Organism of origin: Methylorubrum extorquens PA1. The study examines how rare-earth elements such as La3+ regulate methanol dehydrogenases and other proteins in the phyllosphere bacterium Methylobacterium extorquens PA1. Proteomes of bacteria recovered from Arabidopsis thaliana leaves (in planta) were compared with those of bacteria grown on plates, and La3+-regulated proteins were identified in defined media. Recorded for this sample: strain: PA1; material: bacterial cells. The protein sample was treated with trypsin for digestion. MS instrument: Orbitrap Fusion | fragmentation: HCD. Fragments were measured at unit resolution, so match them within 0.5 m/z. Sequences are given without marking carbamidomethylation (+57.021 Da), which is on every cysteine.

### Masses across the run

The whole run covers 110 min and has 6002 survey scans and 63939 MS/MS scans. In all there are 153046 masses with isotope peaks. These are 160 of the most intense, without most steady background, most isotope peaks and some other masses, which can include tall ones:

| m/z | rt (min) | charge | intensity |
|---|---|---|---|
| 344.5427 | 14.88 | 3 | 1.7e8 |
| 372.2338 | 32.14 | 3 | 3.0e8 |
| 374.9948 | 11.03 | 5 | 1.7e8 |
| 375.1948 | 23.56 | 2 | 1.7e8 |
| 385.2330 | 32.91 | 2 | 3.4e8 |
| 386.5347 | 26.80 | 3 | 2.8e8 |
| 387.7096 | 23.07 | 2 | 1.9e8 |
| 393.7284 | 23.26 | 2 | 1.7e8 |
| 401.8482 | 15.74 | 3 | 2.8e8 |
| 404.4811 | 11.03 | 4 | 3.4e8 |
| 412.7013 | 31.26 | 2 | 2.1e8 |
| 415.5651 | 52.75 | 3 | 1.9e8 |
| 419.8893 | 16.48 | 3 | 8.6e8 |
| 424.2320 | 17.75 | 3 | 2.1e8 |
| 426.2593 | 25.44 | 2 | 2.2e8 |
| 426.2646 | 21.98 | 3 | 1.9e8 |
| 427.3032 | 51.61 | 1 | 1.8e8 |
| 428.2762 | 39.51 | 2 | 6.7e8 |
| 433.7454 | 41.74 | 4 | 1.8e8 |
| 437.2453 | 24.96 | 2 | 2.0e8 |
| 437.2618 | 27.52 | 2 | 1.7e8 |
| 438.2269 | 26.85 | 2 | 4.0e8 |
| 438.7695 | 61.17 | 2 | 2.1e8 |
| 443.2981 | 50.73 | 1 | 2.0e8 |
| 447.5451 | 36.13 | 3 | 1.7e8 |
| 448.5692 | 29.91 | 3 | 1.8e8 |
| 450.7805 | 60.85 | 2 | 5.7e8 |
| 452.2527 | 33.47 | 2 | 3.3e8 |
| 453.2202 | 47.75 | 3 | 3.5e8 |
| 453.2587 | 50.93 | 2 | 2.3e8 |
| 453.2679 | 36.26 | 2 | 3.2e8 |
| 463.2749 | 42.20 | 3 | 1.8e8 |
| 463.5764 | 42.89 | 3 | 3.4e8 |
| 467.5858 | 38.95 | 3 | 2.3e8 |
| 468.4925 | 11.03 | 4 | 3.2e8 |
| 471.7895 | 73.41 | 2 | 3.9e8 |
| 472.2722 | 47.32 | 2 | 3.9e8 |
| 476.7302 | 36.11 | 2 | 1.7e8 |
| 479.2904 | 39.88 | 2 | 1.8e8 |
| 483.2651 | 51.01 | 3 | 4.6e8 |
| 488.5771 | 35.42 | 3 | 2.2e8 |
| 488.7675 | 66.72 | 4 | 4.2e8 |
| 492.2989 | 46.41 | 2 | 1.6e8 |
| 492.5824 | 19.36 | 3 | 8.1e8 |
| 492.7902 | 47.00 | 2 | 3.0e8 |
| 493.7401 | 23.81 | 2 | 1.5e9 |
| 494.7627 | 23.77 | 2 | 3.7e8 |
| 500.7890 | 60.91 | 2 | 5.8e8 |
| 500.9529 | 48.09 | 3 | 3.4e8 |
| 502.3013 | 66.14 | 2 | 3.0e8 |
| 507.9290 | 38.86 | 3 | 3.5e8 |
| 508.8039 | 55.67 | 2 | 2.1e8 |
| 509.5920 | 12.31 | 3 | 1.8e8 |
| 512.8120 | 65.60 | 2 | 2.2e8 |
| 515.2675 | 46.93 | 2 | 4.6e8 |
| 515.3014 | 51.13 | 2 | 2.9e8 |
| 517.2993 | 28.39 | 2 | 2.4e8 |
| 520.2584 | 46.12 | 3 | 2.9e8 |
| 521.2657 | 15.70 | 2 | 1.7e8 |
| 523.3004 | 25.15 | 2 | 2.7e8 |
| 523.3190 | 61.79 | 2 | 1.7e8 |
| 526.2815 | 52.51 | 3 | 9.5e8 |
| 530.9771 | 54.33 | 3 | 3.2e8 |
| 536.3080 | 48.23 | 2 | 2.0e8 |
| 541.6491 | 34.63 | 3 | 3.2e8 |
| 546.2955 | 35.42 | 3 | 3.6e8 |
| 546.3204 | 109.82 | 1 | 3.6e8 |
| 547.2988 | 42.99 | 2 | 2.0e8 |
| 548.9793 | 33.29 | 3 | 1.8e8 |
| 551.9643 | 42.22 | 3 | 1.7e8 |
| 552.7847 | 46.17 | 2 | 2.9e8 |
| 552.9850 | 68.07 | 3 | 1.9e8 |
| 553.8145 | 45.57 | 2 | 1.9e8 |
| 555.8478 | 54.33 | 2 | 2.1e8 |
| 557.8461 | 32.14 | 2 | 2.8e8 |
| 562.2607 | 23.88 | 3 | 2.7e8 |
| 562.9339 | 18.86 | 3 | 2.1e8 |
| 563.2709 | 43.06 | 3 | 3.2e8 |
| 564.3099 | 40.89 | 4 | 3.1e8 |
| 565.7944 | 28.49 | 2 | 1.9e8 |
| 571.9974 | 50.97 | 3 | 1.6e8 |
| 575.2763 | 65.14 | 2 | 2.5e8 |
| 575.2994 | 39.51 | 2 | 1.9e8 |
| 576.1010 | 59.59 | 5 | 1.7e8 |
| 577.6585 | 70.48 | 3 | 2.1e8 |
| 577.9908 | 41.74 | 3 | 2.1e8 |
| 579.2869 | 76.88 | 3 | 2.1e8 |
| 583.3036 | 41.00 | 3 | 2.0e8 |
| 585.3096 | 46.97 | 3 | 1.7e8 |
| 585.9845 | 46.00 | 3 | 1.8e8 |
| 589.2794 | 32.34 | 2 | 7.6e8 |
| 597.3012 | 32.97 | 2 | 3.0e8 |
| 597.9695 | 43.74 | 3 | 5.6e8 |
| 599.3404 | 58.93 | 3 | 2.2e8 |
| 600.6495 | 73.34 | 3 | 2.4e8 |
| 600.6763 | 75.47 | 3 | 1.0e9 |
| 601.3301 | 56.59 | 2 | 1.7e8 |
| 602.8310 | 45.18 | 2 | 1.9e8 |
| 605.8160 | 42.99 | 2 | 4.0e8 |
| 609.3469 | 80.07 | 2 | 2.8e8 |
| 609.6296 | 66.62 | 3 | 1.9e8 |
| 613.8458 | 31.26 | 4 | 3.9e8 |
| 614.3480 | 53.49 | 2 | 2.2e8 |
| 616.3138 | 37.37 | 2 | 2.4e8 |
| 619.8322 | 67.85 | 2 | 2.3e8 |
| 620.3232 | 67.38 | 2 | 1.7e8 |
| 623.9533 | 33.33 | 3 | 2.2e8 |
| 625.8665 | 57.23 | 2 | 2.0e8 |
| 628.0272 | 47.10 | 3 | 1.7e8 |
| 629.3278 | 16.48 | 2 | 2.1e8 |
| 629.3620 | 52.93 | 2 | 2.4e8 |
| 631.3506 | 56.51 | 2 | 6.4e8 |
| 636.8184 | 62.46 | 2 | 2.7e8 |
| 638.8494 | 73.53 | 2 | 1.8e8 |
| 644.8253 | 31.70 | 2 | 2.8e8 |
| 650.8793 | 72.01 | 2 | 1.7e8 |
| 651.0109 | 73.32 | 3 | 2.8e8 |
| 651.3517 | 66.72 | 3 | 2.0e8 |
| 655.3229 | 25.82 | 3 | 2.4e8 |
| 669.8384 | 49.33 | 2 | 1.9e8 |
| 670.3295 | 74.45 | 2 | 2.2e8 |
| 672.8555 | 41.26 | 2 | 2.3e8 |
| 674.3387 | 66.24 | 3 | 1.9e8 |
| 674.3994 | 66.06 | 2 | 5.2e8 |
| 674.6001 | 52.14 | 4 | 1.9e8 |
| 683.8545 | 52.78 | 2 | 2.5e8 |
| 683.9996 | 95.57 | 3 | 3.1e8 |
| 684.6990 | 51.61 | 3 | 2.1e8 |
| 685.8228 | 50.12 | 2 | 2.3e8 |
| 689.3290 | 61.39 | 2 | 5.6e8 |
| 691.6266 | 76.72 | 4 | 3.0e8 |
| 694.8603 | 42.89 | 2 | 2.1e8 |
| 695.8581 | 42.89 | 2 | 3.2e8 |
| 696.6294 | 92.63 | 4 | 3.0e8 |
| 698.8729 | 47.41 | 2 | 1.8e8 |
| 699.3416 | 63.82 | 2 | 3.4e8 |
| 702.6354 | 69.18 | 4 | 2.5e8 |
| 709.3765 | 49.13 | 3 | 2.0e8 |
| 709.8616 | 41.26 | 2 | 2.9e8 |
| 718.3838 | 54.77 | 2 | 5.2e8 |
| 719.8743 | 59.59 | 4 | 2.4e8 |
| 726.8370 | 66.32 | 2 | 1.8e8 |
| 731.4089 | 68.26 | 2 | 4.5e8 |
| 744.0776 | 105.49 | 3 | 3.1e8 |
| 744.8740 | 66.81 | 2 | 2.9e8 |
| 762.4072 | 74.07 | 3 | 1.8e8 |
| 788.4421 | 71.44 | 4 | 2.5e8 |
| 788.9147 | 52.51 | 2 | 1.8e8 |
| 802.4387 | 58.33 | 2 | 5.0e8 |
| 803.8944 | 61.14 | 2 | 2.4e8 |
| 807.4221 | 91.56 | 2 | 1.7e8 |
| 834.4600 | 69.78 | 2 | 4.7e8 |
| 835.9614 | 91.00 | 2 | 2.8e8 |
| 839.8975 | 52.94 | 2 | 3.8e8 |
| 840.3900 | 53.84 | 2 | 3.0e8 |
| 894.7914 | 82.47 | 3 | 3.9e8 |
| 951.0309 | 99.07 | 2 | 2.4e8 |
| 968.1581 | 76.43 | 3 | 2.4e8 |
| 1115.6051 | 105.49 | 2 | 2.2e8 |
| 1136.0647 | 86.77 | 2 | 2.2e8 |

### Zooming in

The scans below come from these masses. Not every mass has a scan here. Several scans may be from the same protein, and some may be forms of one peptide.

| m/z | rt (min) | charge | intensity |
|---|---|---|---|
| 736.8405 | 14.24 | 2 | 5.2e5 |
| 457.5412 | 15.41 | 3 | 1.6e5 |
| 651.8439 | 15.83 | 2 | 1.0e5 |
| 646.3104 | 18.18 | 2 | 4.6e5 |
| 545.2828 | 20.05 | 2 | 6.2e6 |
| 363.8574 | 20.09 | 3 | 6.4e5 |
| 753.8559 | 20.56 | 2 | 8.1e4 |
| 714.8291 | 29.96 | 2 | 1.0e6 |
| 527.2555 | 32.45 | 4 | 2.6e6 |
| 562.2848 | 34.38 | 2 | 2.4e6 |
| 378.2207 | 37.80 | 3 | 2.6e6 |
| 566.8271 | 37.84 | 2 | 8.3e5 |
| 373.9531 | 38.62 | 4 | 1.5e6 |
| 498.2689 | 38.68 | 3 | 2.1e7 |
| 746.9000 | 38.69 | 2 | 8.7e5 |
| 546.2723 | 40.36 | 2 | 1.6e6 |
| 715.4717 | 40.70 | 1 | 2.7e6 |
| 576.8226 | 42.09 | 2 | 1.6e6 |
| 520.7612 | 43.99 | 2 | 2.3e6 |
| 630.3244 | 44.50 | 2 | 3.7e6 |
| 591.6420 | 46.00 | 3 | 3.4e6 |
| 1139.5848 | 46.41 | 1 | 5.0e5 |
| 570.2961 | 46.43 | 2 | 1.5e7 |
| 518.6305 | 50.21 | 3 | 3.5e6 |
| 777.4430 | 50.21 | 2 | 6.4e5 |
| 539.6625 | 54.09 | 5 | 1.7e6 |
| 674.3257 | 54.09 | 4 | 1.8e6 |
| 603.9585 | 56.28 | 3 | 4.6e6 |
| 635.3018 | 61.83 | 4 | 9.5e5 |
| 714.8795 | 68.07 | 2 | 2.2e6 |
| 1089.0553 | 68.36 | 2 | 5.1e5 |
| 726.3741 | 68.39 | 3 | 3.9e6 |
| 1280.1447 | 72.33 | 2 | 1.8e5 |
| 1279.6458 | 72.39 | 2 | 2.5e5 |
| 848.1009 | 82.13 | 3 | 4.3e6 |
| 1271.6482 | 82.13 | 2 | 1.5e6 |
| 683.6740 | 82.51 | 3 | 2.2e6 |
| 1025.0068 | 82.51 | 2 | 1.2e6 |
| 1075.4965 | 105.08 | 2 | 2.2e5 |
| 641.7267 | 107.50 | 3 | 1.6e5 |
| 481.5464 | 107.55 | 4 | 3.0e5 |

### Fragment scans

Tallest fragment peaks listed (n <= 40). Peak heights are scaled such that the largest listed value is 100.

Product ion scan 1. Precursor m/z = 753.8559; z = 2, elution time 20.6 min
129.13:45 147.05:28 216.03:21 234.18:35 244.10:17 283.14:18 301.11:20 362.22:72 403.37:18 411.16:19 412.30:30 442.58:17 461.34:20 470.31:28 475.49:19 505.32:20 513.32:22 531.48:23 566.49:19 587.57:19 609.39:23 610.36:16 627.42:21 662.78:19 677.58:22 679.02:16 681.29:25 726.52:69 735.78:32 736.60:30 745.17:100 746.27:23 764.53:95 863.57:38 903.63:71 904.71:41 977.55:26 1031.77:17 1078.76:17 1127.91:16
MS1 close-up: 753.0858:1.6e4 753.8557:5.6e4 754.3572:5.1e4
Fragment assignments: {"745.17": "prec-18^2+", "764.53": "y7", "362.22": "y3", "129.13": "y1-18", "863.57": "y8", "234.18": "y2", "412.30": "b4-17", "147.05": "y1", "977.55": "y9", "513.32": "b5-17", "677.58": "y6", "216.03": "a2 or y2-18", "627.42": "b6-17", "301.11": "b3", "461.34": "y4", "411.16": "b4-18", "283.14": "b3-18", "1078.76": "y10", "244.10": "b2"}
Hits: {"QDGQTNVSSEVKSQ": "99%"}
Protein: CpaD family pilus assembly protein (KEC54_14075, A0AAX3W983, Methylorubrum extorquens)

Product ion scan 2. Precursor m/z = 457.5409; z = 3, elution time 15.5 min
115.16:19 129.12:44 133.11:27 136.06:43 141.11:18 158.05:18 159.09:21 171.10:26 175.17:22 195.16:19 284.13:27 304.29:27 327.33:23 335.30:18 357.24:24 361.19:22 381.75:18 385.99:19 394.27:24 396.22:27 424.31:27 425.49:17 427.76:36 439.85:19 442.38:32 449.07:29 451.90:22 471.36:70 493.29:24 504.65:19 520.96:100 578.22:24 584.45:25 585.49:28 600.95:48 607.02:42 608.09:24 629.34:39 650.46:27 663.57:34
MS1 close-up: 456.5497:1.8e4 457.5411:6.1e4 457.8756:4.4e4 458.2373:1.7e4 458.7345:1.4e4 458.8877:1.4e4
Fragment assignments: nothing assigned
Hits: none found

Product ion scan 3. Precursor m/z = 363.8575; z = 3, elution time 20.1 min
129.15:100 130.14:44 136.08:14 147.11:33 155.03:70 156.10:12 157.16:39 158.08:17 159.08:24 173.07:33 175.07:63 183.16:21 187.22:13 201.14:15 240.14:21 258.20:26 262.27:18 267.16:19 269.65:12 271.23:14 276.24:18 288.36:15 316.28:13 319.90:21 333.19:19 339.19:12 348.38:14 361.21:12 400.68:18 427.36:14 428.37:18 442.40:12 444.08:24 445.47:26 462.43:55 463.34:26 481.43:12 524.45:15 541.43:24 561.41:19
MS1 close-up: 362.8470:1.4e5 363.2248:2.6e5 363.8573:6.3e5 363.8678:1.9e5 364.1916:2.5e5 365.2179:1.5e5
Fragment assignments: {"129.15": "y1-18", "462.43": "y3", "147.11": "y1", "173.07": "a2", "258.20": "y2-18", "445.47": "y7^2+", "159.08": "Imm-W", "183.16": "b2-18", "561.41": "y4", "276.24": "y2", "201.14": "b2 or b4^2+"}
Hits: {"EAAEKVWEK": "99%"}
Protein: Adenylosuccinate lyase (purB, A0A2N9AWP9, Methylorubrum extorquens)

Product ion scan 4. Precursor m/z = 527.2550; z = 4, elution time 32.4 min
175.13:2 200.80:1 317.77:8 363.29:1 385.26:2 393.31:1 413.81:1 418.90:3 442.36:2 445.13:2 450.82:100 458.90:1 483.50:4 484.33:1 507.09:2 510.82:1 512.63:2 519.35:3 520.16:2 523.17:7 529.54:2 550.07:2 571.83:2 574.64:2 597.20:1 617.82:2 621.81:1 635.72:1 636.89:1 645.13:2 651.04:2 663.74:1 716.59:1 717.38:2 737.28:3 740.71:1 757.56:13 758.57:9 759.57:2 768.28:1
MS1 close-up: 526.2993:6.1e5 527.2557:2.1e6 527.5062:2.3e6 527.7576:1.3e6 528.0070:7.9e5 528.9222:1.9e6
Fragment assignments: nothing assigned
Hits: not identified

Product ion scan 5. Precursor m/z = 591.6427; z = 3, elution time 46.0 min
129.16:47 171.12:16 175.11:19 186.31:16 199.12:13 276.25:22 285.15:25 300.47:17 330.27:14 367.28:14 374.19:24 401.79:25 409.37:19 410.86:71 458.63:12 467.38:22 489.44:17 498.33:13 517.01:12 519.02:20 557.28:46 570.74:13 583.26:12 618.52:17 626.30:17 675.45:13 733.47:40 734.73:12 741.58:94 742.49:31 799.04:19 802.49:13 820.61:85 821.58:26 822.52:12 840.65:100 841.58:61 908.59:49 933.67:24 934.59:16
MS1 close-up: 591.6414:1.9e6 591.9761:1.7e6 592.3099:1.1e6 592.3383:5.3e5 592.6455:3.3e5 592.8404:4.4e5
Fragment assignments: {"840.65": "b8", "741.58": "b7", "820.61": "y7", "410.86": "y7^2+", "841.58": "b8 isotope", "129.16": "a1", "733.47": "y6", "742.49": "b7 isotope", "821.58": "y7 isotope", "933.67": "y8", "467.38": "y8^2+", "618.52": "y5", "489.44": "y4", "934.59": "y8 isotope", "367.28": "b3-18 or y6^2+", "802.49": "y7-18", "498.33": "b4", "517.01": "y9^2+"}
Hits: {"RLDLAGDVISDEDKAR": "99%"}
Protein: Putative pyridoxamine 5'-phosphate oxidase, putative flavin-nucleotide-binding protein (TK0001_0051, A0A2N9AH12, Methylorubrum extorquens)

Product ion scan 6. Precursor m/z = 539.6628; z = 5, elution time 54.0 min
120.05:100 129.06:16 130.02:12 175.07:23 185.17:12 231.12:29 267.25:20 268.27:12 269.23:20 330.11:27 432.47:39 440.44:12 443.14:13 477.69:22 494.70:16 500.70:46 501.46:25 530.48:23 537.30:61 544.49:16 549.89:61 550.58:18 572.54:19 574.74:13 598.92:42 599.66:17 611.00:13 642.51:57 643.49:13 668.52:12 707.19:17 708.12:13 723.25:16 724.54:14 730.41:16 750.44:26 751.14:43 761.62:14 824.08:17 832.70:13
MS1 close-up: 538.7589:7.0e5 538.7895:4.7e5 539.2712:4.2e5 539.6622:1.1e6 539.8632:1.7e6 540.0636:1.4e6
Fragment assignments: {"120.05": "Imm-F", "549.89": "y15^3+ or y10^2+", "537.30": "y4", "642.51": "y12^2+", "500.70": "y14^3+", "598.92": "y16^3+", "231.12": "b2", "330.11": "b3", "750.44": "y14^2+", "175.07": "y1", "269.23": "y4^2+", "824.08": "y15^2+", "443.14": "b4"}
Hits: {"TEVLEAEEFFSEGQKGSSAMPHKR": "99%"}
Protein: Adenylosuccinate lyase (purB, A0A2N9AWP9, Methylorubrum extorquens)

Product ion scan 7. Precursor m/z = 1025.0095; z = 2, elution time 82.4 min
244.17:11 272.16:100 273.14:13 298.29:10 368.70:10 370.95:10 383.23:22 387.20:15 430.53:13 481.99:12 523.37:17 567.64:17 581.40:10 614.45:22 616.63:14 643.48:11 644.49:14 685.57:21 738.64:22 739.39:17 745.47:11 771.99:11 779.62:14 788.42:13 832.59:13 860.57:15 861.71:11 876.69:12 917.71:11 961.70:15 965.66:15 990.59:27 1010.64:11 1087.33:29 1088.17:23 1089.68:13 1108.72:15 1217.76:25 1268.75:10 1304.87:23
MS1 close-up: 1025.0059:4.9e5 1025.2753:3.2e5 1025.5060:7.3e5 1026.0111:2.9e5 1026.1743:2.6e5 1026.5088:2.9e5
Fragment assignments: {"272.16": "y2 or a3", "990.59": "y9", "1217.76": "y12 or b13", "1304.87": "y13", "614.45": "y5", "383.23": "b4-18", "685.57": "y6", "387.20": "y3", "1089.68": "y10", "832.59": "y7 or b8", "745.47": "b7"}
Hits: {"EVATCAISGAVGTFANIDPR": "90%"}
Protein: Adenylosuccinate lyase (purB, A0A2N9AWP9, Methylorubrum extorquens)

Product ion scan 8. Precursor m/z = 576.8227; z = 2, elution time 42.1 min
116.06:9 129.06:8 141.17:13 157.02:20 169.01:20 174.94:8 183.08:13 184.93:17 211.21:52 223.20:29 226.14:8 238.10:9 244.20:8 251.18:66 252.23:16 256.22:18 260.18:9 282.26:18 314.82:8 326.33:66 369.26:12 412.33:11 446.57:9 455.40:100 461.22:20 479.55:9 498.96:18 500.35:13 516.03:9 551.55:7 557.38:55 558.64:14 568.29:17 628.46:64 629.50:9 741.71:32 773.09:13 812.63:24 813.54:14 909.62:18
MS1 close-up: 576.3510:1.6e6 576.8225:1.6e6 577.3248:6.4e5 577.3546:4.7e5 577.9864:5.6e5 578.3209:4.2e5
Fragment assignments: {"455.40": "y9^2+", "628.46": "y6", "557.38": "y5", "741.71": "y7", "812.63": "y8", "498.96": "y10^2+", "909.62": "y9", "813.54": "y8 isotope", "500.35": "y4", "412.33": "b5", "629.50": "y6 isotope", "244.20": "b3", "129.06": "a2", "314.82": "y6^2+", "226.14": "b3-18"}
Hits: {"GVSPALAGPVER": "99%"}
Protein: CpaD family pilus assembly protein (KEC54_14075, A0AAX3W983, Methylorubrum extorquens)

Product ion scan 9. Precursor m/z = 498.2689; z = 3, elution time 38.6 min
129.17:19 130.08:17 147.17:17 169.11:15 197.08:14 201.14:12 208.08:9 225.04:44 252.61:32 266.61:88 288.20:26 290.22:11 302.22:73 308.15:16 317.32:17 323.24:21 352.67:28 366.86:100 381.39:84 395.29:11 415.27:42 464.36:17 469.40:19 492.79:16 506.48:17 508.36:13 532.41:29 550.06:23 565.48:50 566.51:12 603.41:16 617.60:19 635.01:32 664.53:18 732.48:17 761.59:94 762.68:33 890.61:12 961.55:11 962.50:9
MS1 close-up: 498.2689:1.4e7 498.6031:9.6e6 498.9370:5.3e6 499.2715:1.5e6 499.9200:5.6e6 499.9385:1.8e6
Fragment assignments: {"366.86": "b7^2+", "761.59": "y7", "266.61": "b5^2+", "381.39": "y7^2+", "302.22": "b6^2+", "565.48": "y5", "415.27": "b8^2+", "762.68": "y7 isotope", "635.01": "y12^2+", "532.41": "b5", "550.06": "y10^2+", "129.17": "y1-18", "469.40": "y13^3+", "617.60": "b12^2+", "664.53": "y6", "732.48": "b7", "464.36": "y4", "147.17": "y1", "506.48": "b10-18^2+", "317.32": "y3", "603.41": "b6", "890.61": "y8", "566.51": "y5 isotope", "395.29": "b4", "961.55": "y9"}
Hits: {"SHGIHAEPVTFGLK": "99%"}
Protein: Adenylosuccinate lyase (purB, A0A2N9AWP9, Methylorubrum extorquens)

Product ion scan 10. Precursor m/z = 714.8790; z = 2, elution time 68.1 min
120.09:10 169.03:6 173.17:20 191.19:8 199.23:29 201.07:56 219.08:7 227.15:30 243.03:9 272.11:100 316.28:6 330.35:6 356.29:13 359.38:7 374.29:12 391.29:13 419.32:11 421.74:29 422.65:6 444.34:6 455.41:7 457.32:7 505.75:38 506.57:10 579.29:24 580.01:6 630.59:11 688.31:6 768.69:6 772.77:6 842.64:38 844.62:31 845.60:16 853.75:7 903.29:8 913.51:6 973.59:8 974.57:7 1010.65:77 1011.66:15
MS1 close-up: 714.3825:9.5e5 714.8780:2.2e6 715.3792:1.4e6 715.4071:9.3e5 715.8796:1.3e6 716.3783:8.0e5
Fragment assignments: {"272.11": "b3", "1010.65": "y10", "201.07": "b2", "505.75": "y10^2+", "842.64": "y8", "421.74": "y8^2+", "579.29": "y11^2+", "173.17": "a2", "1011.66": "y10 isotope", "391.29": "a4", "630.59": "y6", "419.32": "b4", "120.09": "Imm-F", "457.32": "y9^2+", "444.34": "y4", "913.51": "y9"}
Hits: {"SIAFPAPDADVVAR": "99%"}
Protein: FAD-binding oxidoreductase (BK022_08880, A0A1S1P747, Methylorubrum extorquens)

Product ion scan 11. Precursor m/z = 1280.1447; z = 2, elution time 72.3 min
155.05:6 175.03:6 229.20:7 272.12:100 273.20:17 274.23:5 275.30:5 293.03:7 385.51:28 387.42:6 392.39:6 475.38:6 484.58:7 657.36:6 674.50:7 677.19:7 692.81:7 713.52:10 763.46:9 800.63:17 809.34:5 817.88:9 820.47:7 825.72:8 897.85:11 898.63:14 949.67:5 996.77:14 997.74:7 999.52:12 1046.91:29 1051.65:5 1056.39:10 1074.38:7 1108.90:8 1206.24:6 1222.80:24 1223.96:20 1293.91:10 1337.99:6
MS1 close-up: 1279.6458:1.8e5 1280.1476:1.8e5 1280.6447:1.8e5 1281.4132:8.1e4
Fragment assignments: {"272.12": "y2", "385.51": "y3", "1222.80": "y11", "1223.96": "y11 isotope", "800.63": "y7", "996.77": "y9", "1293.91": "y12", "713.52": "y6", "1108.90": "y10-17", "674.50": "b6-17", "229.20": "b2", "820.47": "b7", "997.74": "y9 isotope", "484.58": "y4", "175.03": "y1"}
Hits: {"VEEYVAEQM(+15.99)GLAPEPVSTQVIPR via the M+1 peak": "98%"}
Protein: Adenylosuccinate lyase (purB, A0A2N9AWP9, Methylorubrum extorquens)

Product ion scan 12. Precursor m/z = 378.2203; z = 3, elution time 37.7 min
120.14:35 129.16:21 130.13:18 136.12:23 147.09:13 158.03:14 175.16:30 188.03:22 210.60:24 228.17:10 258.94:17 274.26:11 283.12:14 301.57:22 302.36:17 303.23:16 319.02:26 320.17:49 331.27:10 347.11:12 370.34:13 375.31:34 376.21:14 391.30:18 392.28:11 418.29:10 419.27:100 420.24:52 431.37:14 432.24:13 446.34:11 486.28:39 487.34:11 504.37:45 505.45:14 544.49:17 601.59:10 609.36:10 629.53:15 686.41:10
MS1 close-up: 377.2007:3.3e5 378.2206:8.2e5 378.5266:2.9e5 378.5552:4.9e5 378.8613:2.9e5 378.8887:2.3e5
Fragment assignments: {"419.27": "b3", "320.17": "b2", "504.37": "y4", "375.31": "y3", "175.16": "y1", "136.12": "Imm-Y", "391.30": "a3", "258.94": "b4^2+", "629.53": "b5", "505.45": "y4 isotope", "274.26": "y2"}
Hits: {"YRVPLETVR": "99%"}
Protein: DNA-binding protein, putative transcriptional regulator (KEC54_09040, A0A2N9AUM7, Methylorubrum extorquens)

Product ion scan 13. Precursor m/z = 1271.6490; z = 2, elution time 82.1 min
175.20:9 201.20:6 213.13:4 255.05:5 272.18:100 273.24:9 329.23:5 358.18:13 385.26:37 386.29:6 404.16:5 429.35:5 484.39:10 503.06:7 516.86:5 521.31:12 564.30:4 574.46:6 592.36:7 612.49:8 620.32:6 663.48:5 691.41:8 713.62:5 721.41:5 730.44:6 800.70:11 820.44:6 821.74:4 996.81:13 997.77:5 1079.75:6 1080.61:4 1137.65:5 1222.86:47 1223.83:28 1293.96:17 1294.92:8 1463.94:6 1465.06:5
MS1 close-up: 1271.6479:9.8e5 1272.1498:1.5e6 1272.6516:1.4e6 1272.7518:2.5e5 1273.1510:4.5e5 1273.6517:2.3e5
Fragment assignments: {"272.18": "y2", "1222.86": "y11", "385.26": "y3", "1223.83": "y11 isotope", "1293.96": "y12", "996.81": "y9", "358.18": "b3", "521.31": "b4", "800.70": "y7", "484.39": "y4", "175.20": "y1", "612.49": "y5", "1294.92": "y12 isotope", "691.41": "b6", "592.36": "a5", "201.20": "a2", "386.29": "y3 isotope", "1463.94": "y14", "820.44": "b7", "620.32": "b5", "997.77": "y9 isotope", "713.62": "y6", "1465.06": "y14 isotope", "663.48": "a6"}
Hits: {"VEEYVAEQMGLAPEPVSTQVIPR": "99%"}
Protein: Adenylosuccinate lyase (purB, A0A2N9AWP9, Methylorubrum extorquens)

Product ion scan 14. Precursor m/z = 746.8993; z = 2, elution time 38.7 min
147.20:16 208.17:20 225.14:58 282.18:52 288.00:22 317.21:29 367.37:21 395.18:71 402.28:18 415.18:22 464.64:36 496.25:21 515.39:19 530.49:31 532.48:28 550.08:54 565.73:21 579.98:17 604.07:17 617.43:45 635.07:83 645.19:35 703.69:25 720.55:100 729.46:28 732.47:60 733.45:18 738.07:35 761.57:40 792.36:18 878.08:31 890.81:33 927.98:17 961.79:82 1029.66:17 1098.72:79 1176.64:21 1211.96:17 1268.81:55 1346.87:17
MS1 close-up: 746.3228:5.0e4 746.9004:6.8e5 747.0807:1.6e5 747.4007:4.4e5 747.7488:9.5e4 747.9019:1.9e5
Same neutral mass as scan 9, at another charge and at about the same time. Recurring here: that scan's y3, y4, y5, y7, y8, y9, y10^2+ and y12^2+.
Fragment assignments: {"635.07": "y12^2+", "961.79": "y9", "1098.72": "y10", "395.18": "b4", "732.47": "b7", "225.14": "b2", "1268.81": "y12", "550.08": "y10^2+", "282.18": "b3", "617.43": "b12^2+", "761.57": "y7", "464.64": "y4", "738.07": "prec-18^2+", "890.81": "y8", "317.21": "y3", "532.48": "b5", "703.69": "y13^2+", "565.73": "y5", "1176.64": "b11", "367.37": "a4", "208.17": "b2-17", "515.39": "b10^2+ or b5-17", "733.45": "b7 isotope", "1029.66": "b10", "1211.96": "y11", "1346.87": "b13", "147.20": "y1"}
Hits: {"SHGIHAEPVTFGLK": "99%"}
Protein: Adenylosuccinate lyase (purB, A0A2N9AWP9, Methylorubrum extorquens)

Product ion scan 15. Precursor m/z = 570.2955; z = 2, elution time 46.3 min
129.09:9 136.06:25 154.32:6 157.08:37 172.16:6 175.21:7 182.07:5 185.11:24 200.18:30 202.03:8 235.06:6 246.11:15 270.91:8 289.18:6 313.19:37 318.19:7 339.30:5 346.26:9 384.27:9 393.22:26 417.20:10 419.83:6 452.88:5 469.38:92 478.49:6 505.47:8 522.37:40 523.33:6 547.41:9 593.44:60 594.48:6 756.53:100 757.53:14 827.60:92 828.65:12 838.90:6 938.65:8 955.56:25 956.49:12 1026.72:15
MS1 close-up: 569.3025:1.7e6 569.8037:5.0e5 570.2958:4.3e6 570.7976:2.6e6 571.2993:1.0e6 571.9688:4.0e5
Fragment assignments: {"756.53": "y6", "827.60": "y7", "469.38": "y8-18^2+", "593.44": "y5", "522.37": "y4", "157.08": "a2", "313.19": "b3", "393.22": "y3", "955.56": "y8", "136.06": "Imm-Y", "185.11": "b2", "1026.72": "y9", "246.11": "y2", "757.53": "y6 isotope", "956.49": "y8 isotope", "828.65": "y7 isotope", "384.27": "b4", "547.41": "b5", "938.65": "y8-17", "175.21": "y1", "523.33": "y4 isotope", "594.48": "y5 isotope", "478.49": "y8^2+"}
Hits: {"LAQAYAEFAR": "99%"}
Protein: Adenylosuccinate lyase (purB, A0A2N9AWP9, Methylorubrum extorquens)

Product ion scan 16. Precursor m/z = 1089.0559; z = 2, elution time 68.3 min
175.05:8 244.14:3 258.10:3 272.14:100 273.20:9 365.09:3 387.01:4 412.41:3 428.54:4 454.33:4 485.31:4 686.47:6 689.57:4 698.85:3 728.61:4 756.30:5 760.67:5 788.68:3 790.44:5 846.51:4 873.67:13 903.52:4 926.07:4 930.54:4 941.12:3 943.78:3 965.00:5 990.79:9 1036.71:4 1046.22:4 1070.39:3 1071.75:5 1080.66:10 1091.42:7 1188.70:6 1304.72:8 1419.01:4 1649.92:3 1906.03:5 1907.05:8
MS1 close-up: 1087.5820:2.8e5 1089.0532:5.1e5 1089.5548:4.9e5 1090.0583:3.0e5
Against scan 7, the neutral mass is about 128.09 Da heavier. Shared peaks include scan 7's y9 and y13. Shifted by that mass: that scan's b7 to 873.67 (b8 here).
Fragment assignments: {"272.14": "y2", "873.67": "b8", "990.79": "y9", "1304.72": "y13", "175.05": "y1", "760.67": "b7", "1906.03": "b19", "428.54": "b4", "689.57": "b6", "943.78": "b9-17", "258.10": "b2", "1649.92": "a17"}
Hits: {"KEVATCAISGAVGTFANIDPR": "90%"}
Protein: Adenylosuccinate lyase (purB, A0A2N9AWP9, Methylorubrum extorquens)

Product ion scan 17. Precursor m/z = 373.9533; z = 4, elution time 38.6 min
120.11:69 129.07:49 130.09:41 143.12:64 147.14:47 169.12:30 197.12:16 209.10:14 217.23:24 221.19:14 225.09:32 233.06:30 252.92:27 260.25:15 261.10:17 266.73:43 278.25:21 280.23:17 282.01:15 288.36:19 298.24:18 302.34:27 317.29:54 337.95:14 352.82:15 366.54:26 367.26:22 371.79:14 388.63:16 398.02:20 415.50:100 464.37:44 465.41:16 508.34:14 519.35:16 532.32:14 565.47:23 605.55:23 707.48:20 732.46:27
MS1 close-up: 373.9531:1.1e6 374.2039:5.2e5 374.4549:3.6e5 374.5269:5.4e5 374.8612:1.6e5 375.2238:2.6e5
Same neutral mass as scan 14, at another charge and at about the same time. Shared peaks include scan 14's b2, b5, b7, y1, y3, y4 and y5.
Fragment assignments: {"415.50": "b8^2+", "120.11": "Imm-F", "317.29": "y3", "129.07": "y1-18", "147.14": "y1", "464.37": "y4", "266.73": "b5^2+", "225.09": "b2", "732.46": "b7", "302.34": "b6^2+", "565.47": "y5", "197.12": "a2", "465.41": "y4 isotope", "260.25": "y2", "532.32": "b5"}
Hits: {"SHGIHAEPVTFGLK": "99%"}
Protein: Adenylosuccinate lyase (purB, A0A2N9AWP9, Methylorubrum extorquens)

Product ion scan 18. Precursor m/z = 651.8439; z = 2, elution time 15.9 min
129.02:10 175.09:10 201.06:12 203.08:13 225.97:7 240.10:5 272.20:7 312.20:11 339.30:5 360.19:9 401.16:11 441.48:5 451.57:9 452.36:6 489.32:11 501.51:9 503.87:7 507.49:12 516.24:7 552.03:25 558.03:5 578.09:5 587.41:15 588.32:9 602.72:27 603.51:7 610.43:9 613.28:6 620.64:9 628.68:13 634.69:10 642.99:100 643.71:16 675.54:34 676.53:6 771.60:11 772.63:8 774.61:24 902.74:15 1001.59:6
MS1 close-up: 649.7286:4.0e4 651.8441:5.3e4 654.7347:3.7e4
Relative to scan 3, the neutral mass is about 213.12 Da heavier. Moved by the same mass, divided by the ion's charge: scan 3's y1 to 360.19 (y3 here), y2 to 489.32 (y4 here), y3 to 675.54 (y5 here), y4 to 774.61 (y6 here), y7^2+ to 552.03 (y9^2+ here).
Fragment assignments: {"642.99": "prec-18^2+", "675.54": "y5", "552.03": "y9^2+", "774.61": "y6", "643.71": "prec-17^2+", "587.41": "y10^2+", "902.74": "y7", "201.06": "b2", "507.49": "y8-18^2+", "489.32": "y4", "401.16": "b4", "175.09": "y1", "610.43": "b6-18", "360.19": "y3", "516.24": "y8^2+", "272.20": "b3", "676.53": "y5 isotope"}
Hits: {"EAAEKVWEKGR": "99%"}
Protein: Adenylosuccinate lyase (purB, A0A2N9AWP9, Methylorubrum extorquens)

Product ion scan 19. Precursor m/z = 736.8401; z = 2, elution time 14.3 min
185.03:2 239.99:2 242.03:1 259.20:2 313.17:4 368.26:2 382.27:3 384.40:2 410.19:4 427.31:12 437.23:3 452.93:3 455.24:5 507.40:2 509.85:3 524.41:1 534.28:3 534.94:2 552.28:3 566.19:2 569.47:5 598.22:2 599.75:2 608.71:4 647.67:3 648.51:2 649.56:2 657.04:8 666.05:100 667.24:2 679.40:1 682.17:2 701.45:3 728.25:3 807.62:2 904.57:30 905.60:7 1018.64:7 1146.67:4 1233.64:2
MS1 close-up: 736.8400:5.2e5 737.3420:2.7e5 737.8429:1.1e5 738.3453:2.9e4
Fragment assignments: {"666.05": "y14^2+", "904.57": "y9", "427.31": "a6", "657.04": "y14-18^2+", "905.60": "y9 isotope", "1018.64": "y10", "455.24": "b6", "569.47": "b7", "1146.67": "y12", "452.93": "y9^2+", "552.28": "b7-17", "701.45": "y15^2+", "437.23": "b6-18", "534.28": "y5", "509.85": "y10^2+", "1233.64": "y13", "384.40": "b5"}
Hits: {"AAPSGANPASDNSGTR": "99%"}
Protein: Uncharacterized protein (KEC54_15680, A0AAX3W957, Methylorubrum extorquens)

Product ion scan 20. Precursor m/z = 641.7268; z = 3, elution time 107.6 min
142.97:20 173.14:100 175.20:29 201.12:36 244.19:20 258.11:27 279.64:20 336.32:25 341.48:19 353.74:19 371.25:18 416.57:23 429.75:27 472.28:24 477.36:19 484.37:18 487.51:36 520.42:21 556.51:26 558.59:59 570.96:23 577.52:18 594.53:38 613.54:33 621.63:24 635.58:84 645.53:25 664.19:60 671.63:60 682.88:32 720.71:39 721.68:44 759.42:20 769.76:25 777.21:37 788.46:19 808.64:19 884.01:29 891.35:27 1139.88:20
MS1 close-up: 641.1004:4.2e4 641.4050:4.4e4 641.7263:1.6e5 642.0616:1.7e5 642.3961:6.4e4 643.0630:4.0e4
Fragment assignments: {"664.19": "y12^2+", "671.63": "y6", "558.59": "y5", "720.71": "y13^2+", "594.53": "y16^3+", "777.21": "y14^2+", "487.51": "y4", "175.20": "y1", "891.35": "y16^2+", "258.11": "b3", "556.51": "y15^3+", "336.32": "y6^2+", "416.57": "y3", "1139.88": "b11", "484.37": "b5", "371.25": "b4"}
Hits: {"AADILIKDLDALLAALKR": "99%"}
Protein: Adenylosuccinate lyase (purB, A0A2N9AWP9, Methylorubrum extorquens)

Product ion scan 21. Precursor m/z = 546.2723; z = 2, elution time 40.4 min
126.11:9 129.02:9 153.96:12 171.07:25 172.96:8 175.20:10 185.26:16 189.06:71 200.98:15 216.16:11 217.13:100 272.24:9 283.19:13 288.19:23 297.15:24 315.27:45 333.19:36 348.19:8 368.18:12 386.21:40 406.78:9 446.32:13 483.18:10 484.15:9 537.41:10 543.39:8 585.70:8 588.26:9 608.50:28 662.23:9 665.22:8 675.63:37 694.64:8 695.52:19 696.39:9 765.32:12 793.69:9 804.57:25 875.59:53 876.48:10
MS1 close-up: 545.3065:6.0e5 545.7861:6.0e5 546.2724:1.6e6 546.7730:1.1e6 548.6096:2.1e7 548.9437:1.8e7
Fragment assignments: {"217.13": "b2", "189.06": "a2", "875.59": "y8", "315.27": "y2-18", "675.63": "y6", "333.19": "y2", "804.57": "y7", "288.19": "b3", "446.32": "y3", "537.41": "prec-18^2+", "876.48": "y8 isotope", "588.26": "y5"}
Hits: {"SEAESAAIWK": "99%"}
Protein: FAD-binding oxidoreductase (BK022_08880, A0A1S1P747, Methylorubrum extorquens)

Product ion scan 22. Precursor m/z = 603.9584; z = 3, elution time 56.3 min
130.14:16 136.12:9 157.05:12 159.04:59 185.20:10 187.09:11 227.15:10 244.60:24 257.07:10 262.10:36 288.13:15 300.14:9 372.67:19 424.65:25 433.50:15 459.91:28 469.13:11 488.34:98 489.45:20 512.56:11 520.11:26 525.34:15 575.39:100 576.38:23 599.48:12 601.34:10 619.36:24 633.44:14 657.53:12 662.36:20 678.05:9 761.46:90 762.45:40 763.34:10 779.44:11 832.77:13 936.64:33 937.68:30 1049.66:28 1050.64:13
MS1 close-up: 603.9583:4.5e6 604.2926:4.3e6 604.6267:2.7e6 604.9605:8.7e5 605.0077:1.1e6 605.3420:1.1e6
Fragment assignments: {"575.39": "y5", "488.34": "y4", "761.46": "y6", "159.04": "Imm-W", "762.45": "y6 isotope", "262.10": "y2", "936.64": "b8", "459.91": "b8-18^2+", "1049.66": "b9", "576.38": "y5 isotope", "489.45": "y4 isotope", "525.34": "b9^2+", "433.50": "b7^2+", "633.44": "b5", "1050.64": "b9 isotope", "469.13": "b8^2+", "136.12": "Imm-Y"}
Hits: {"YSRPEMTAIWSPESR": "99%"}
Protein: Adenylosuccinate lyase (purB, A0A2N9AWP9, Methylorubrum extorquens)

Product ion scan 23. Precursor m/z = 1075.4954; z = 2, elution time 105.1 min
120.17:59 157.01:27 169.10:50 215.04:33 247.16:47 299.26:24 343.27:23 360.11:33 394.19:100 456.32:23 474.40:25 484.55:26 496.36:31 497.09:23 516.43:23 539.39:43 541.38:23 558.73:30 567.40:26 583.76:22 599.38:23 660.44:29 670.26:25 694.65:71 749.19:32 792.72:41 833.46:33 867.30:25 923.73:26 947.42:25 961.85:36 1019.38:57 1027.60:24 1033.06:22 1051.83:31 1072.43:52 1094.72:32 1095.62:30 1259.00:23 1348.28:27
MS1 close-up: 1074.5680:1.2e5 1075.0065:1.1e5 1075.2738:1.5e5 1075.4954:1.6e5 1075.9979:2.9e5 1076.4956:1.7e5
Fragment assignments: {"394.19": "b3", "694.65": "y6", "120.17": "Imm-F", "247.16": "b2", "749.19": "y14^2+", "1094.72": "y10", "496.36": "y4", "541.38": "b4"}
Hits: {"DMFFLSTVDPDGMPTVSYK": "90%"}
Protein: Putative pyridoxamine 5'-phosphate oxidase, putative flavin-nucleotide-binding protein (TK0001_0051, A0A2N9AH12, Methylorubrum extorquens)

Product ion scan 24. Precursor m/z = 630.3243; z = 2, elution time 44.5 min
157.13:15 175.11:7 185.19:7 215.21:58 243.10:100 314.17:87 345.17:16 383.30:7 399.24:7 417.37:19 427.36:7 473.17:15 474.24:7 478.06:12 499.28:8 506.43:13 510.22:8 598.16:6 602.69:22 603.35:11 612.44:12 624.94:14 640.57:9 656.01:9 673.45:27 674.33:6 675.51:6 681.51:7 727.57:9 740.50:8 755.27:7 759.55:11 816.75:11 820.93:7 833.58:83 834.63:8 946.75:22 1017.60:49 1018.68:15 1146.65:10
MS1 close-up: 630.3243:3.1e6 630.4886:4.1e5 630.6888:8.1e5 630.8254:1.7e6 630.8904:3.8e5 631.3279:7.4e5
Fragment assignments: {"243.10": "b2", "314.17": "b3", "833.58": "y7", "215.21": "a2", "1017.60": "y9", "673.45": "y6", "602.69": "y5", "946.75": "y8", "417.37": "y7^2+", "345.17": "y3", "473.17": "y4", "1018.68": "y9 isotope", "157.13": "y1-18", "759.55": "a7", "1146.65": "y10", "640.57": "b6-18", "834.63": "y7 isotope", "175.11": "y1", "399.24": "a4", "427.36": "b4", "674.33": "y6 isotope"}
Hits: {"IEAICAEQGLR": "99%"}
Protein: FAD-binding oxidoreductase (BK022_08880, A0A1S1P747, Methylorubrum extorquens)

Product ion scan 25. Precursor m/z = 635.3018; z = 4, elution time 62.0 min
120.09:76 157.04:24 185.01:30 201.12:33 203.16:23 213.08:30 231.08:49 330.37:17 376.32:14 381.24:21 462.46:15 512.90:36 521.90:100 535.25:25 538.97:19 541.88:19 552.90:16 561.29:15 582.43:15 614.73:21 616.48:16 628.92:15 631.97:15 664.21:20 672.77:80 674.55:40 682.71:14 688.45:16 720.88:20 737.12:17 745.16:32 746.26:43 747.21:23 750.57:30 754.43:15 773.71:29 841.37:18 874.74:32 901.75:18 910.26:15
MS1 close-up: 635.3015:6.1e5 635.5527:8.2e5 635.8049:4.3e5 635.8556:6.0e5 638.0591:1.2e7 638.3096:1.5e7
Relative to scan 6, this peptide measures about 156.10 Da lighter. The peaks in common include that scan's b2. Shifted by that mass, divided by the ion's charge: that scan's y4 to 381.24 (y3 here), y14^2+ to 672.77 (y13^2+ here), y15^2+ to 746.26 (y14^2+ here).
Fragment assignments: {"672.77": "y13^2+", "120.09": "Imm-F", "231.08": "b2", "746.26": "y14^2+", "213.08": "b2-18", "203.16": "a2", "381.24": "y3", "737.12": "y20^3+ or y14-18^2+", "628.92": "y12^2+", "754.43": "b7-18"}
Hits: {"TEVLEAEEFFSEGQKGSSAMPHK": "90%"}
Protein: Adenylosuccinate lyase (purB, A0A2N9AWP9, Methylorubrum extorquens)

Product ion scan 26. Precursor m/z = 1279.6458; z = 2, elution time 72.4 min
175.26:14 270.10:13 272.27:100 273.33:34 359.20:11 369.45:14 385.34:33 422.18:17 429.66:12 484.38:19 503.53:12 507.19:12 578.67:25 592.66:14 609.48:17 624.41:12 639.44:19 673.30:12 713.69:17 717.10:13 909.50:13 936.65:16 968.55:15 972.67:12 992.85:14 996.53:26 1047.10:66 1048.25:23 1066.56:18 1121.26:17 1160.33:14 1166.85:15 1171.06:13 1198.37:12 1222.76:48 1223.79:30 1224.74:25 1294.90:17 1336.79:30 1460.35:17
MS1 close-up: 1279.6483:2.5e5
Against scan 13, the neutral mass is about 15.99 Da heavier. Shared peaks include scan 13's y1, y2, y3, y4, y6, y9 and y11.
Fragment assignments: {"272.27": "y2", "1222.76": "y11", "385.34": "y3", "1223.79": "y11 isotope", "1336.79": "b12", "996.53": "y9", "484.38": "y4", "713.69": "y6", "175.26": "y1", "673.30": "b6-18"}
Hits: {"VEEYVAEQM(+15.99)GLAPEPVSTQVIPR": "90%"}
Protein: Adenylosuccinate lyase (purB, A0A2N9AWP9, Methylorubrum extorquens)

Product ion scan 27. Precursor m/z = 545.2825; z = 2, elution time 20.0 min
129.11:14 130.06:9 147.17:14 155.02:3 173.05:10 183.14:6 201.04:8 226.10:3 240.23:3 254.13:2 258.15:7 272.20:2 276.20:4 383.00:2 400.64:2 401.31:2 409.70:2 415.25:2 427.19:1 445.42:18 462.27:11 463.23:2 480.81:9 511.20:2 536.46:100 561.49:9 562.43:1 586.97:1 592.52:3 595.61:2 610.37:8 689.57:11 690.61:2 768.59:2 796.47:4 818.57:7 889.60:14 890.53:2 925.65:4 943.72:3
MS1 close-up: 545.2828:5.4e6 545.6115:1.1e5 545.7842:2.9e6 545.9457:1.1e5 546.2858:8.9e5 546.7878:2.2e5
Same neutral mass as scan 3, at another charge and at about the same time. Recurring here: that scan's y1, y2, y3 and y4.
Fragment assignments: {"536.46": "prec-18^2+", "445.42": "y7^2+ or y3-17", "129.11": "y1-18", "147.17": "y1", "889.60": "y7", "462.27": "y3", "689.57": "y5", "173.05": "a2", "561.49": "y4", "480.81": "y8^2+", "201.04": "b2", "610.37": "b6-18", "818.57": "y6", "258.15": "y2-18", "183.14": "b2-18", "796.47": "b7-18", "925.65": "b8-18", "276.20": "y2", "690.61": "y5 isotope", "254.13": "b3-18", "463.23": "y3 isotope", "890.53": "y7 isotope", "401.31": "b4", "272.20": "b3", "562.43": "y4 isotope"}
Hits: {"EAAEKVWEK": "99%"}
Protein: Adenylosuccinate lyase (purB, A0A2N9AWP9, Methylorubrum extorquens)

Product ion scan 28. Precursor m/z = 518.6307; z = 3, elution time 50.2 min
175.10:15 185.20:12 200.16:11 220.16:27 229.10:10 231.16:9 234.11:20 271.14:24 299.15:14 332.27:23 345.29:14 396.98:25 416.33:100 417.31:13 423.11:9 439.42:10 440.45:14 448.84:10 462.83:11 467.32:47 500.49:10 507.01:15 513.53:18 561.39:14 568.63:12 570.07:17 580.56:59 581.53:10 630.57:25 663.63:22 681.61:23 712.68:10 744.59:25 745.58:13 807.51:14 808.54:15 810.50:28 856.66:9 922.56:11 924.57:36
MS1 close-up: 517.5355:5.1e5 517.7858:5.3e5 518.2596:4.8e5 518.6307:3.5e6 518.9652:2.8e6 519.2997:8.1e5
Fragment assignments: {"416.33": "y4", "580.56": "b5", "467.32": "b4", "924.57": "b8", "810.50": "b7", "630.57": "y6", "396.98": "b7-18^2+", "744.59": "y7", "271.14": "b2", "681.61": "b6 or b13-18^2+", "234.11": "b4^2+", "570.07": "b10^2+", "175.10": "y1", "745.58": "y7 isotope", "417.31": "y4 isotope", "462.83": "b8^2+", "581.53": "b5 isotope", "229.10": "y2-17"}
Hits: {"RNPVLTENITGLAR": "99%"}
Protein: Adenylosuccinate lyase (purB, A0A2N9AWP9, Methylorubrum extorquens)

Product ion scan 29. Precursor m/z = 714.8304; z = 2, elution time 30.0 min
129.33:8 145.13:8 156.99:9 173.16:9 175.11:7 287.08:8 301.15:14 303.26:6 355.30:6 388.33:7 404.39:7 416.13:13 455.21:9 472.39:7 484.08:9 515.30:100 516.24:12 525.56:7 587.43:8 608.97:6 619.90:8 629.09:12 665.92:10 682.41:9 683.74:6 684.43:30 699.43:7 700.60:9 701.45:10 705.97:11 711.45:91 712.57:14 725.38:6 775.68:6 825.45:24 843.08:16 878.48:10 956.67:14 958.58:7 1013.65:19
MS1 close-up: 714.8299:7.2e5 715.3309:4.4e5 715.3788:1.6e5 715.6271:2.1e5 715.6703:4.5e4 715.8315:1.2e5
Fragment assignments: {"515.30": "y4", "711.45": "y6", "825.45": "y7", "1013.65": "y9", "712.57": "y6 isotope", "956.67": "y8", "416.13": "b4", "516.24": "y4 isotope", "629.09": "y11^2+", "705.97": "prec-18^2+", "455.21": "b5-18", "173.16": "b2", "145.13": "a2", "619.90": "y11-18^2+", "404.39": "y7-18^2+", "388.33": "a4", "175.11": "y1"}
Hits: {"TANEGMNPVPNER": "99%"}
Protein: Uncharacterized protein (KEC54_15680, A0AAX3W957, Methylorubrum extorquens)

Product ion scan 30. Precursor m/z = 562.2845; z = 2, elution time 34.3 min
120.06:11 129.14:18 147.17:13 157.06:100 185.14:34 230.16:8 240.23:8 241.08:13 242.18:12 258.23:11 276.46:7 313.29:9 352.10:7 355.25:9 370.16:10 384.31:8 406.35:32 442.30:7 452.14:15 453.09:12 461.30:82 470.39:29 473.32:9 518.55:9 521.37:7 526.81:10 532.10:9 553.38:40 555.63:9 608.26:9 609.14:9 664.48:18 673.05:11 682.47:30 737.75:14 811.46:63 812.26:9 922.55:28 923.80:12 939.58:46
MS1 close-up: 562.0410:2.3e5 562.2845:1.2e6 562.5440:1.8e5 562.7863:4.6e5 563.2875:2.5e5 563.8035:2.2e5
Fragment assignments: {"157.06": "a2", "461.30": "y8-18^2+", "811.46": "y7", "939.58": "y8", "185.14": "b2", "406.35": "y4", "682.47": "y6", "470.39": "y8^2+", "922.55": "y8-17", "664.48": "y6-18", "129.14": "y1-18", "147.17": "y1", "120.06": "Imm-F", "526.81": "y9^2+", "313.29": "b3", "812.26": "y7 isotope", "230.16": "y2-18", "442.30": "b4"}
Hits: {"ALQEEFGTTK": "99%"}
Protein: Putative pyridoxamine 5'-phosphate oxidase, putative flavin-nucleotide-binding protein (TK0001_0051, A0A2N9AH12, Methylorubrum extorquens)

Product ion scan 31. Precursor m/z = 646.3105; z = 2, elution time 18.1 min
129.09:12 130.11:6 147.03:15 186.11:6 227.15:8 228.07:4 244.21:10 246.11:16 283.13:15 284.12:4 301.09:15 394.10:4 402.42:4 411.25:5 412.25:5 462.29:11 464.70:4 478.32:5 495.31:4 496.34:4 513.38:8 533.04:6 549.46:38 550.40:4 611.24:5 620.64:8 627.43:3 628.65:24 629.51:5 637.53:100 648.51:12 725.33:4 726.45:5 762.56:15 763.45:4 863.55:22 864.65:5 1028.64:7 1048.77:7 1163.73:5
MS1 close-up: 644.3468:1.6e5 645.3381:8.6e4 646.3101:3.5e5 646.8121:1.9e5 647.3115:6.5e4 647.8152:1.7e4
Relative to scan 1, the neutral mass is about 215.09 Da lighter. Recurring here: that scan's b2 and b3. Moved by the same mass: scan 1's y3 to 147.03 (y1 here), y4 to 246.11 (y2 here), y6 to 462.29 (y4 here), y7 to 549.46 (y5 here), y8 to 648.51 (y6 here).
Fragment assignments: {"637.53": "prec-18^2+", "549.46": "y5", "863.55": "y8", "246.11": "y2", "301.09": "b3", "762.56": "y7", "147.03": "y1", "283.13": "b3-18", "129.09": "y1-18", "648.51": "y6", "462.29": "y4", "244.21": "b2", "513.38": "b5-17", "227.15": "b2-17", "1028.64": "b10-18", "1048.77": "y10", "726.45": "b7-17", "864.65": "y8 isotope", "1163.73": "y11", "412.25": "b4-17", "411.25": "b4-18", "725.33": "b7-18", "550.40": "y5 isotope", "763.45": "y7 isotope", "627.43": "b6-17"}
Hits: {"QDGQTNVSSEVK": "99%"}
Protein: CpaD family pilus assembly protein (KEC54_14075, A0AAX3W983, Methylorubrum extorquens)

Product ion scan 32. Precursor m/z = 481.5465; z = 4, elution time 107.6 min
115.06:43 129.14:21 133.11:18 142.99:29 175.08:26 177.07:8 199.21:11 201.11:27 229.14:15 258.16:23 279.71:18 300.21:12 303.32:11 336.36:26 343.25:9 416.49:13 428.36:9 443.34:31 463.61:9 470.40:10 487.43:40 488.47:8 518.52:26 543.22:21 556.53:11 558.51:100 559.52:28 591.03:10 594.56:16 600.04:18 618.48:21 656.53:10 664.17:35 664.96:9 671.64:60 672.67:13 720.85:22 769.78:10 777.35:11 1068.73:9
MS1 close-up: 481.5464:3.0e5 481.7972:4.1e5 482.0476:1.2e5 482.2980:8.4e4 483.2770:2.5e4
The same neutral mass as scan 20, in a different charge state and at about the same time. Shared peaks include scan 20's y4, y5, y6, y6^2+, y12^2+, y13^2+, y14^2+ and y16^3+.
Fragment assignments: {"558.51": "y5", "671.64": "y6", "115.06": "a2", "487.43": "y4", "664.17": "y12^2+", "443.34": "y12^3+", "142.99": "b2", "559.52": "y5 isotope", "336.36": "y6^2+", "518.52": "y14^3+", "175.08": "y1", "258.16": "b3", "720.85": "y13^2+", "600.04": "y11^2+", "279.71": "y5^2+", "594.56": "y16^3+", "416.49": "y3", "672.67": "y6 isotope", "303.32": "y2", "777.35": "y14^2+", "470.40": "y4-17", "591.03": "y11-18^2+", "343.25": "a4", "1068.73": "b10", "428.36": "y8^2+", "488.47": "y4 isotope"}
Hits: {"AADILIKDLDALLAALKR": "99%"}
Protein: Adenylosuccinate lyase (purB, A0A2N9AWP9, Methylorubrum extorquens)

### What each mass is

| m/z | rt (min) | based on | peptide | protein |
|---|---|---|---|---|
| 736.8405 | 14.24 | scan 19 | AAPSGANPASDNSGTR | Uncharacterized protein (A0AAX3W957) |
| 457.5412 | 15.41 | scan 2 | unknown | - |
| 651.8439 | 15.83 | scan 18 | EAAEKVWEKGR | purB |
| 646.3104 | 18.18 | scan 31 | QDGQTNVSSEVK | CpaD family pilus assembly protein (A0AAX3W983) |
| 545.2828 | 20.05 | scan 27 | EAAEKVWEK | purB |
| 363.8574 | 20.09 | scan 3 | EAAEKVWEK | purB |
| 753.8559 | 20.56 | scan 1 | QDGQTNVSSEVKSQ | CpaD family pilus assembly protein (A0AAX3W983) |
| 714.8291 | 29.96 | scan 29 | TANEGMNPVPNER | Uncharacterized protein (A0AAX3W957) |
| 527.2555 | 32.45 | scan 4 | unknown | - |
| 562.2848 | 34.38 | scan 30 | ALQEEFGTTK | Putative pyridoxamine 5'-phosphate oxidase, putative flavin-nucleotide-binding protein (A0A2N9AH12) |
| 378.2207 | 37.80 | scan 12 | YRVPLETVR | DNA-binding protein, putative transcriptional regulator (A0A2N9AUM7) |
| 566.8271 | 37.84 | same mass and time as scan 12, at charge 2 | YRVPLETVR | DNA-binding protein, putative transcriptional regulator (A0A2N9AUM7) |
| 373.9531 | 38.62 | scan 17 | SHGIHAEPVTFGLK | purB |
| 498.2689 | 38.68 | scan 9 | SHGIHAEPVTFGLK | purB |
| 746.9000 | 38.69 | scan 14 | SHGIHAEPVTFGLK | purB |
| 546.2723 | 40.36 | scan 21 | SEAESAAIWK | FAD-binding oxidoreductase (A0A1S1P747) |
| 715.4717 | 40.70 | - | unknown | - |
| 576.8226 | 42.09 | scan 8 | GVSPALAGPVER | CpaD family pilus assembly protein (A0AAX3W983) |
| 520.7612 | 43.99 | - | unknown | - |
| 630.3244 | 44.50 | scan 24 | IEAICAEQGLR | FAD-binding oxidoreductase (A0A1S1P747) |
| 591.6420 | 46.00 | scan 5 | RLDLAGDVISDEDKAR | Putative pyridoxamine 5'-phosphate oxidase, putative flavin-nucleotide-binding protein (A0A2N9AH12) |
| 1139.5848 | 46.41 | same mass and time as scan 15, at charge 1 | LAQAYAEFAR | purB |
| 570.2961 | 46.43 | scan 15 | LAQAYAEFAR | purB |
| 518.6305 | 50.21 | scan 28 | RNPVLTENITGLAR | purB |
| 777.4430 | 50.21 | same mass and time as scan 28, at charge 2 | RNPVLTENITGLAR | purB |
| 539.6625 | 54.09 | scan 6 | TEVLEAEEFFSEGQKGSSAMPHKR | purB |
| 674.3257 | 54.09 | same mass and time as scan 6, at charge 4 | TEVLEAEEFFSEGQKGSSAMPHKR | purB |
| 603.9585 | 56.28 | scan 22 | YSRPEMTAIWSPESR | purB |
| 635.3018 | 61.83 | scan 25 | TEVLEAEEFFSEGQKGSSAMPHK | purB |
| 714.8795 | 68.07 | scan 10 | SIAFPAPDADVVAR | FAD-binding oxidoreductase (A0A1S1P747) |
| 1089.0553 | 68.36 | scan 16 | KEVATCAISGAVGTFANIDPR | purB |
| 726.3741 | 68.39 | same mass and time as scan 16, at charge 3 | KEVATCAISGAVGTFANIDPR | purB |
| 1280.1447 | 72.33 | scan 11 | VEEYVAEQM(+15.99)GLAPEPVSTQVIPR via the M+1 peak | purB |
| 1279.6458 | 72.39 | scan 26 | VEEYVAEQM(+15.99)GLAPEPVSTQVIPR | purB |
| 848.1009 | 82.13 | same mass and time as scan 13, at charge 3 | VEEYVAEQMGLAPEPVSTQVIPR | purB |
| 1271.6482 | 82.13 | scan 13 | VEEYVAEQMGLAPEPVSTQVIPR | purB |
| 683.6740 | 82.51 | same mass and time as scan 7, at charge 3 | EVATCAISGAVGTFANIDPR | purB |
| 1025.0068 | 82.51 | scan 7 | EVATCAISGAVGTFANIDPR | purB |
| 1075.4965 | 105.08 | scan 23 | DMFFLSTVDPDGMPTVSYK | Putative pyridoxamine 5'-phosphate oxidase, putative flavin-nucleotide-binding protein (A0A2N9AH12) |
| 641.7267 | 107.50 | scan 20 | AADILIKDLDALLAALKR | purB |
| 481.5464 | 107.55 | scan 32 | AADILIKDLDALLAALKR | purB |

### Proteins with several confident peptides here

- Scans 1, 8 and 31: 3 peptides of CpaD family pilus assembly protein (KEC54_14075, A0AAX3W983, Methylorubrum extorquens). These scans cover residues 99-110 and 235-248 of its 248 residues.
- Scans 3, 6, 7, 9, 11, 13, 14, 15, 16, 17, 18, 20, 22, 25, 26, 27, 28 and 32: 12 peptides of Adenylosuccinate lyase (purB, A0A2N9AWP9, Methylorubrum extorquens). These scans cover residues 5-19, 43-53, 112-129, 143-166, 176-219 and 249-285 of its 435 residues.
- Scans 5, 23 and 30: 3 peptides of Putative pyridoxamine 5'-phosphate oxidase, putative flavin-nucleotide-binding protein (TK0001_0051, A0A2N9AH12, Methylorubrum extorquens). These scans cover residues 11-20, 46-64 and 181-196 of its 217 residues.
- Scans 10, 21 and 24: 3 peptides of FAD-binding oxidoreductase (BK022_08880, A0A1S1P747, Methylorubrum extorquens). These scans cover residues 2-15, 324-333 and 367-377 of its 477 residues.
- Scans 19 and 29: 2 peptides of Uncharacterized protein (KEC54_15680, A0AAX3W957, Methylorubrum extorquens). These scans cover residues 65-80 and 135-147 of its 170 residues.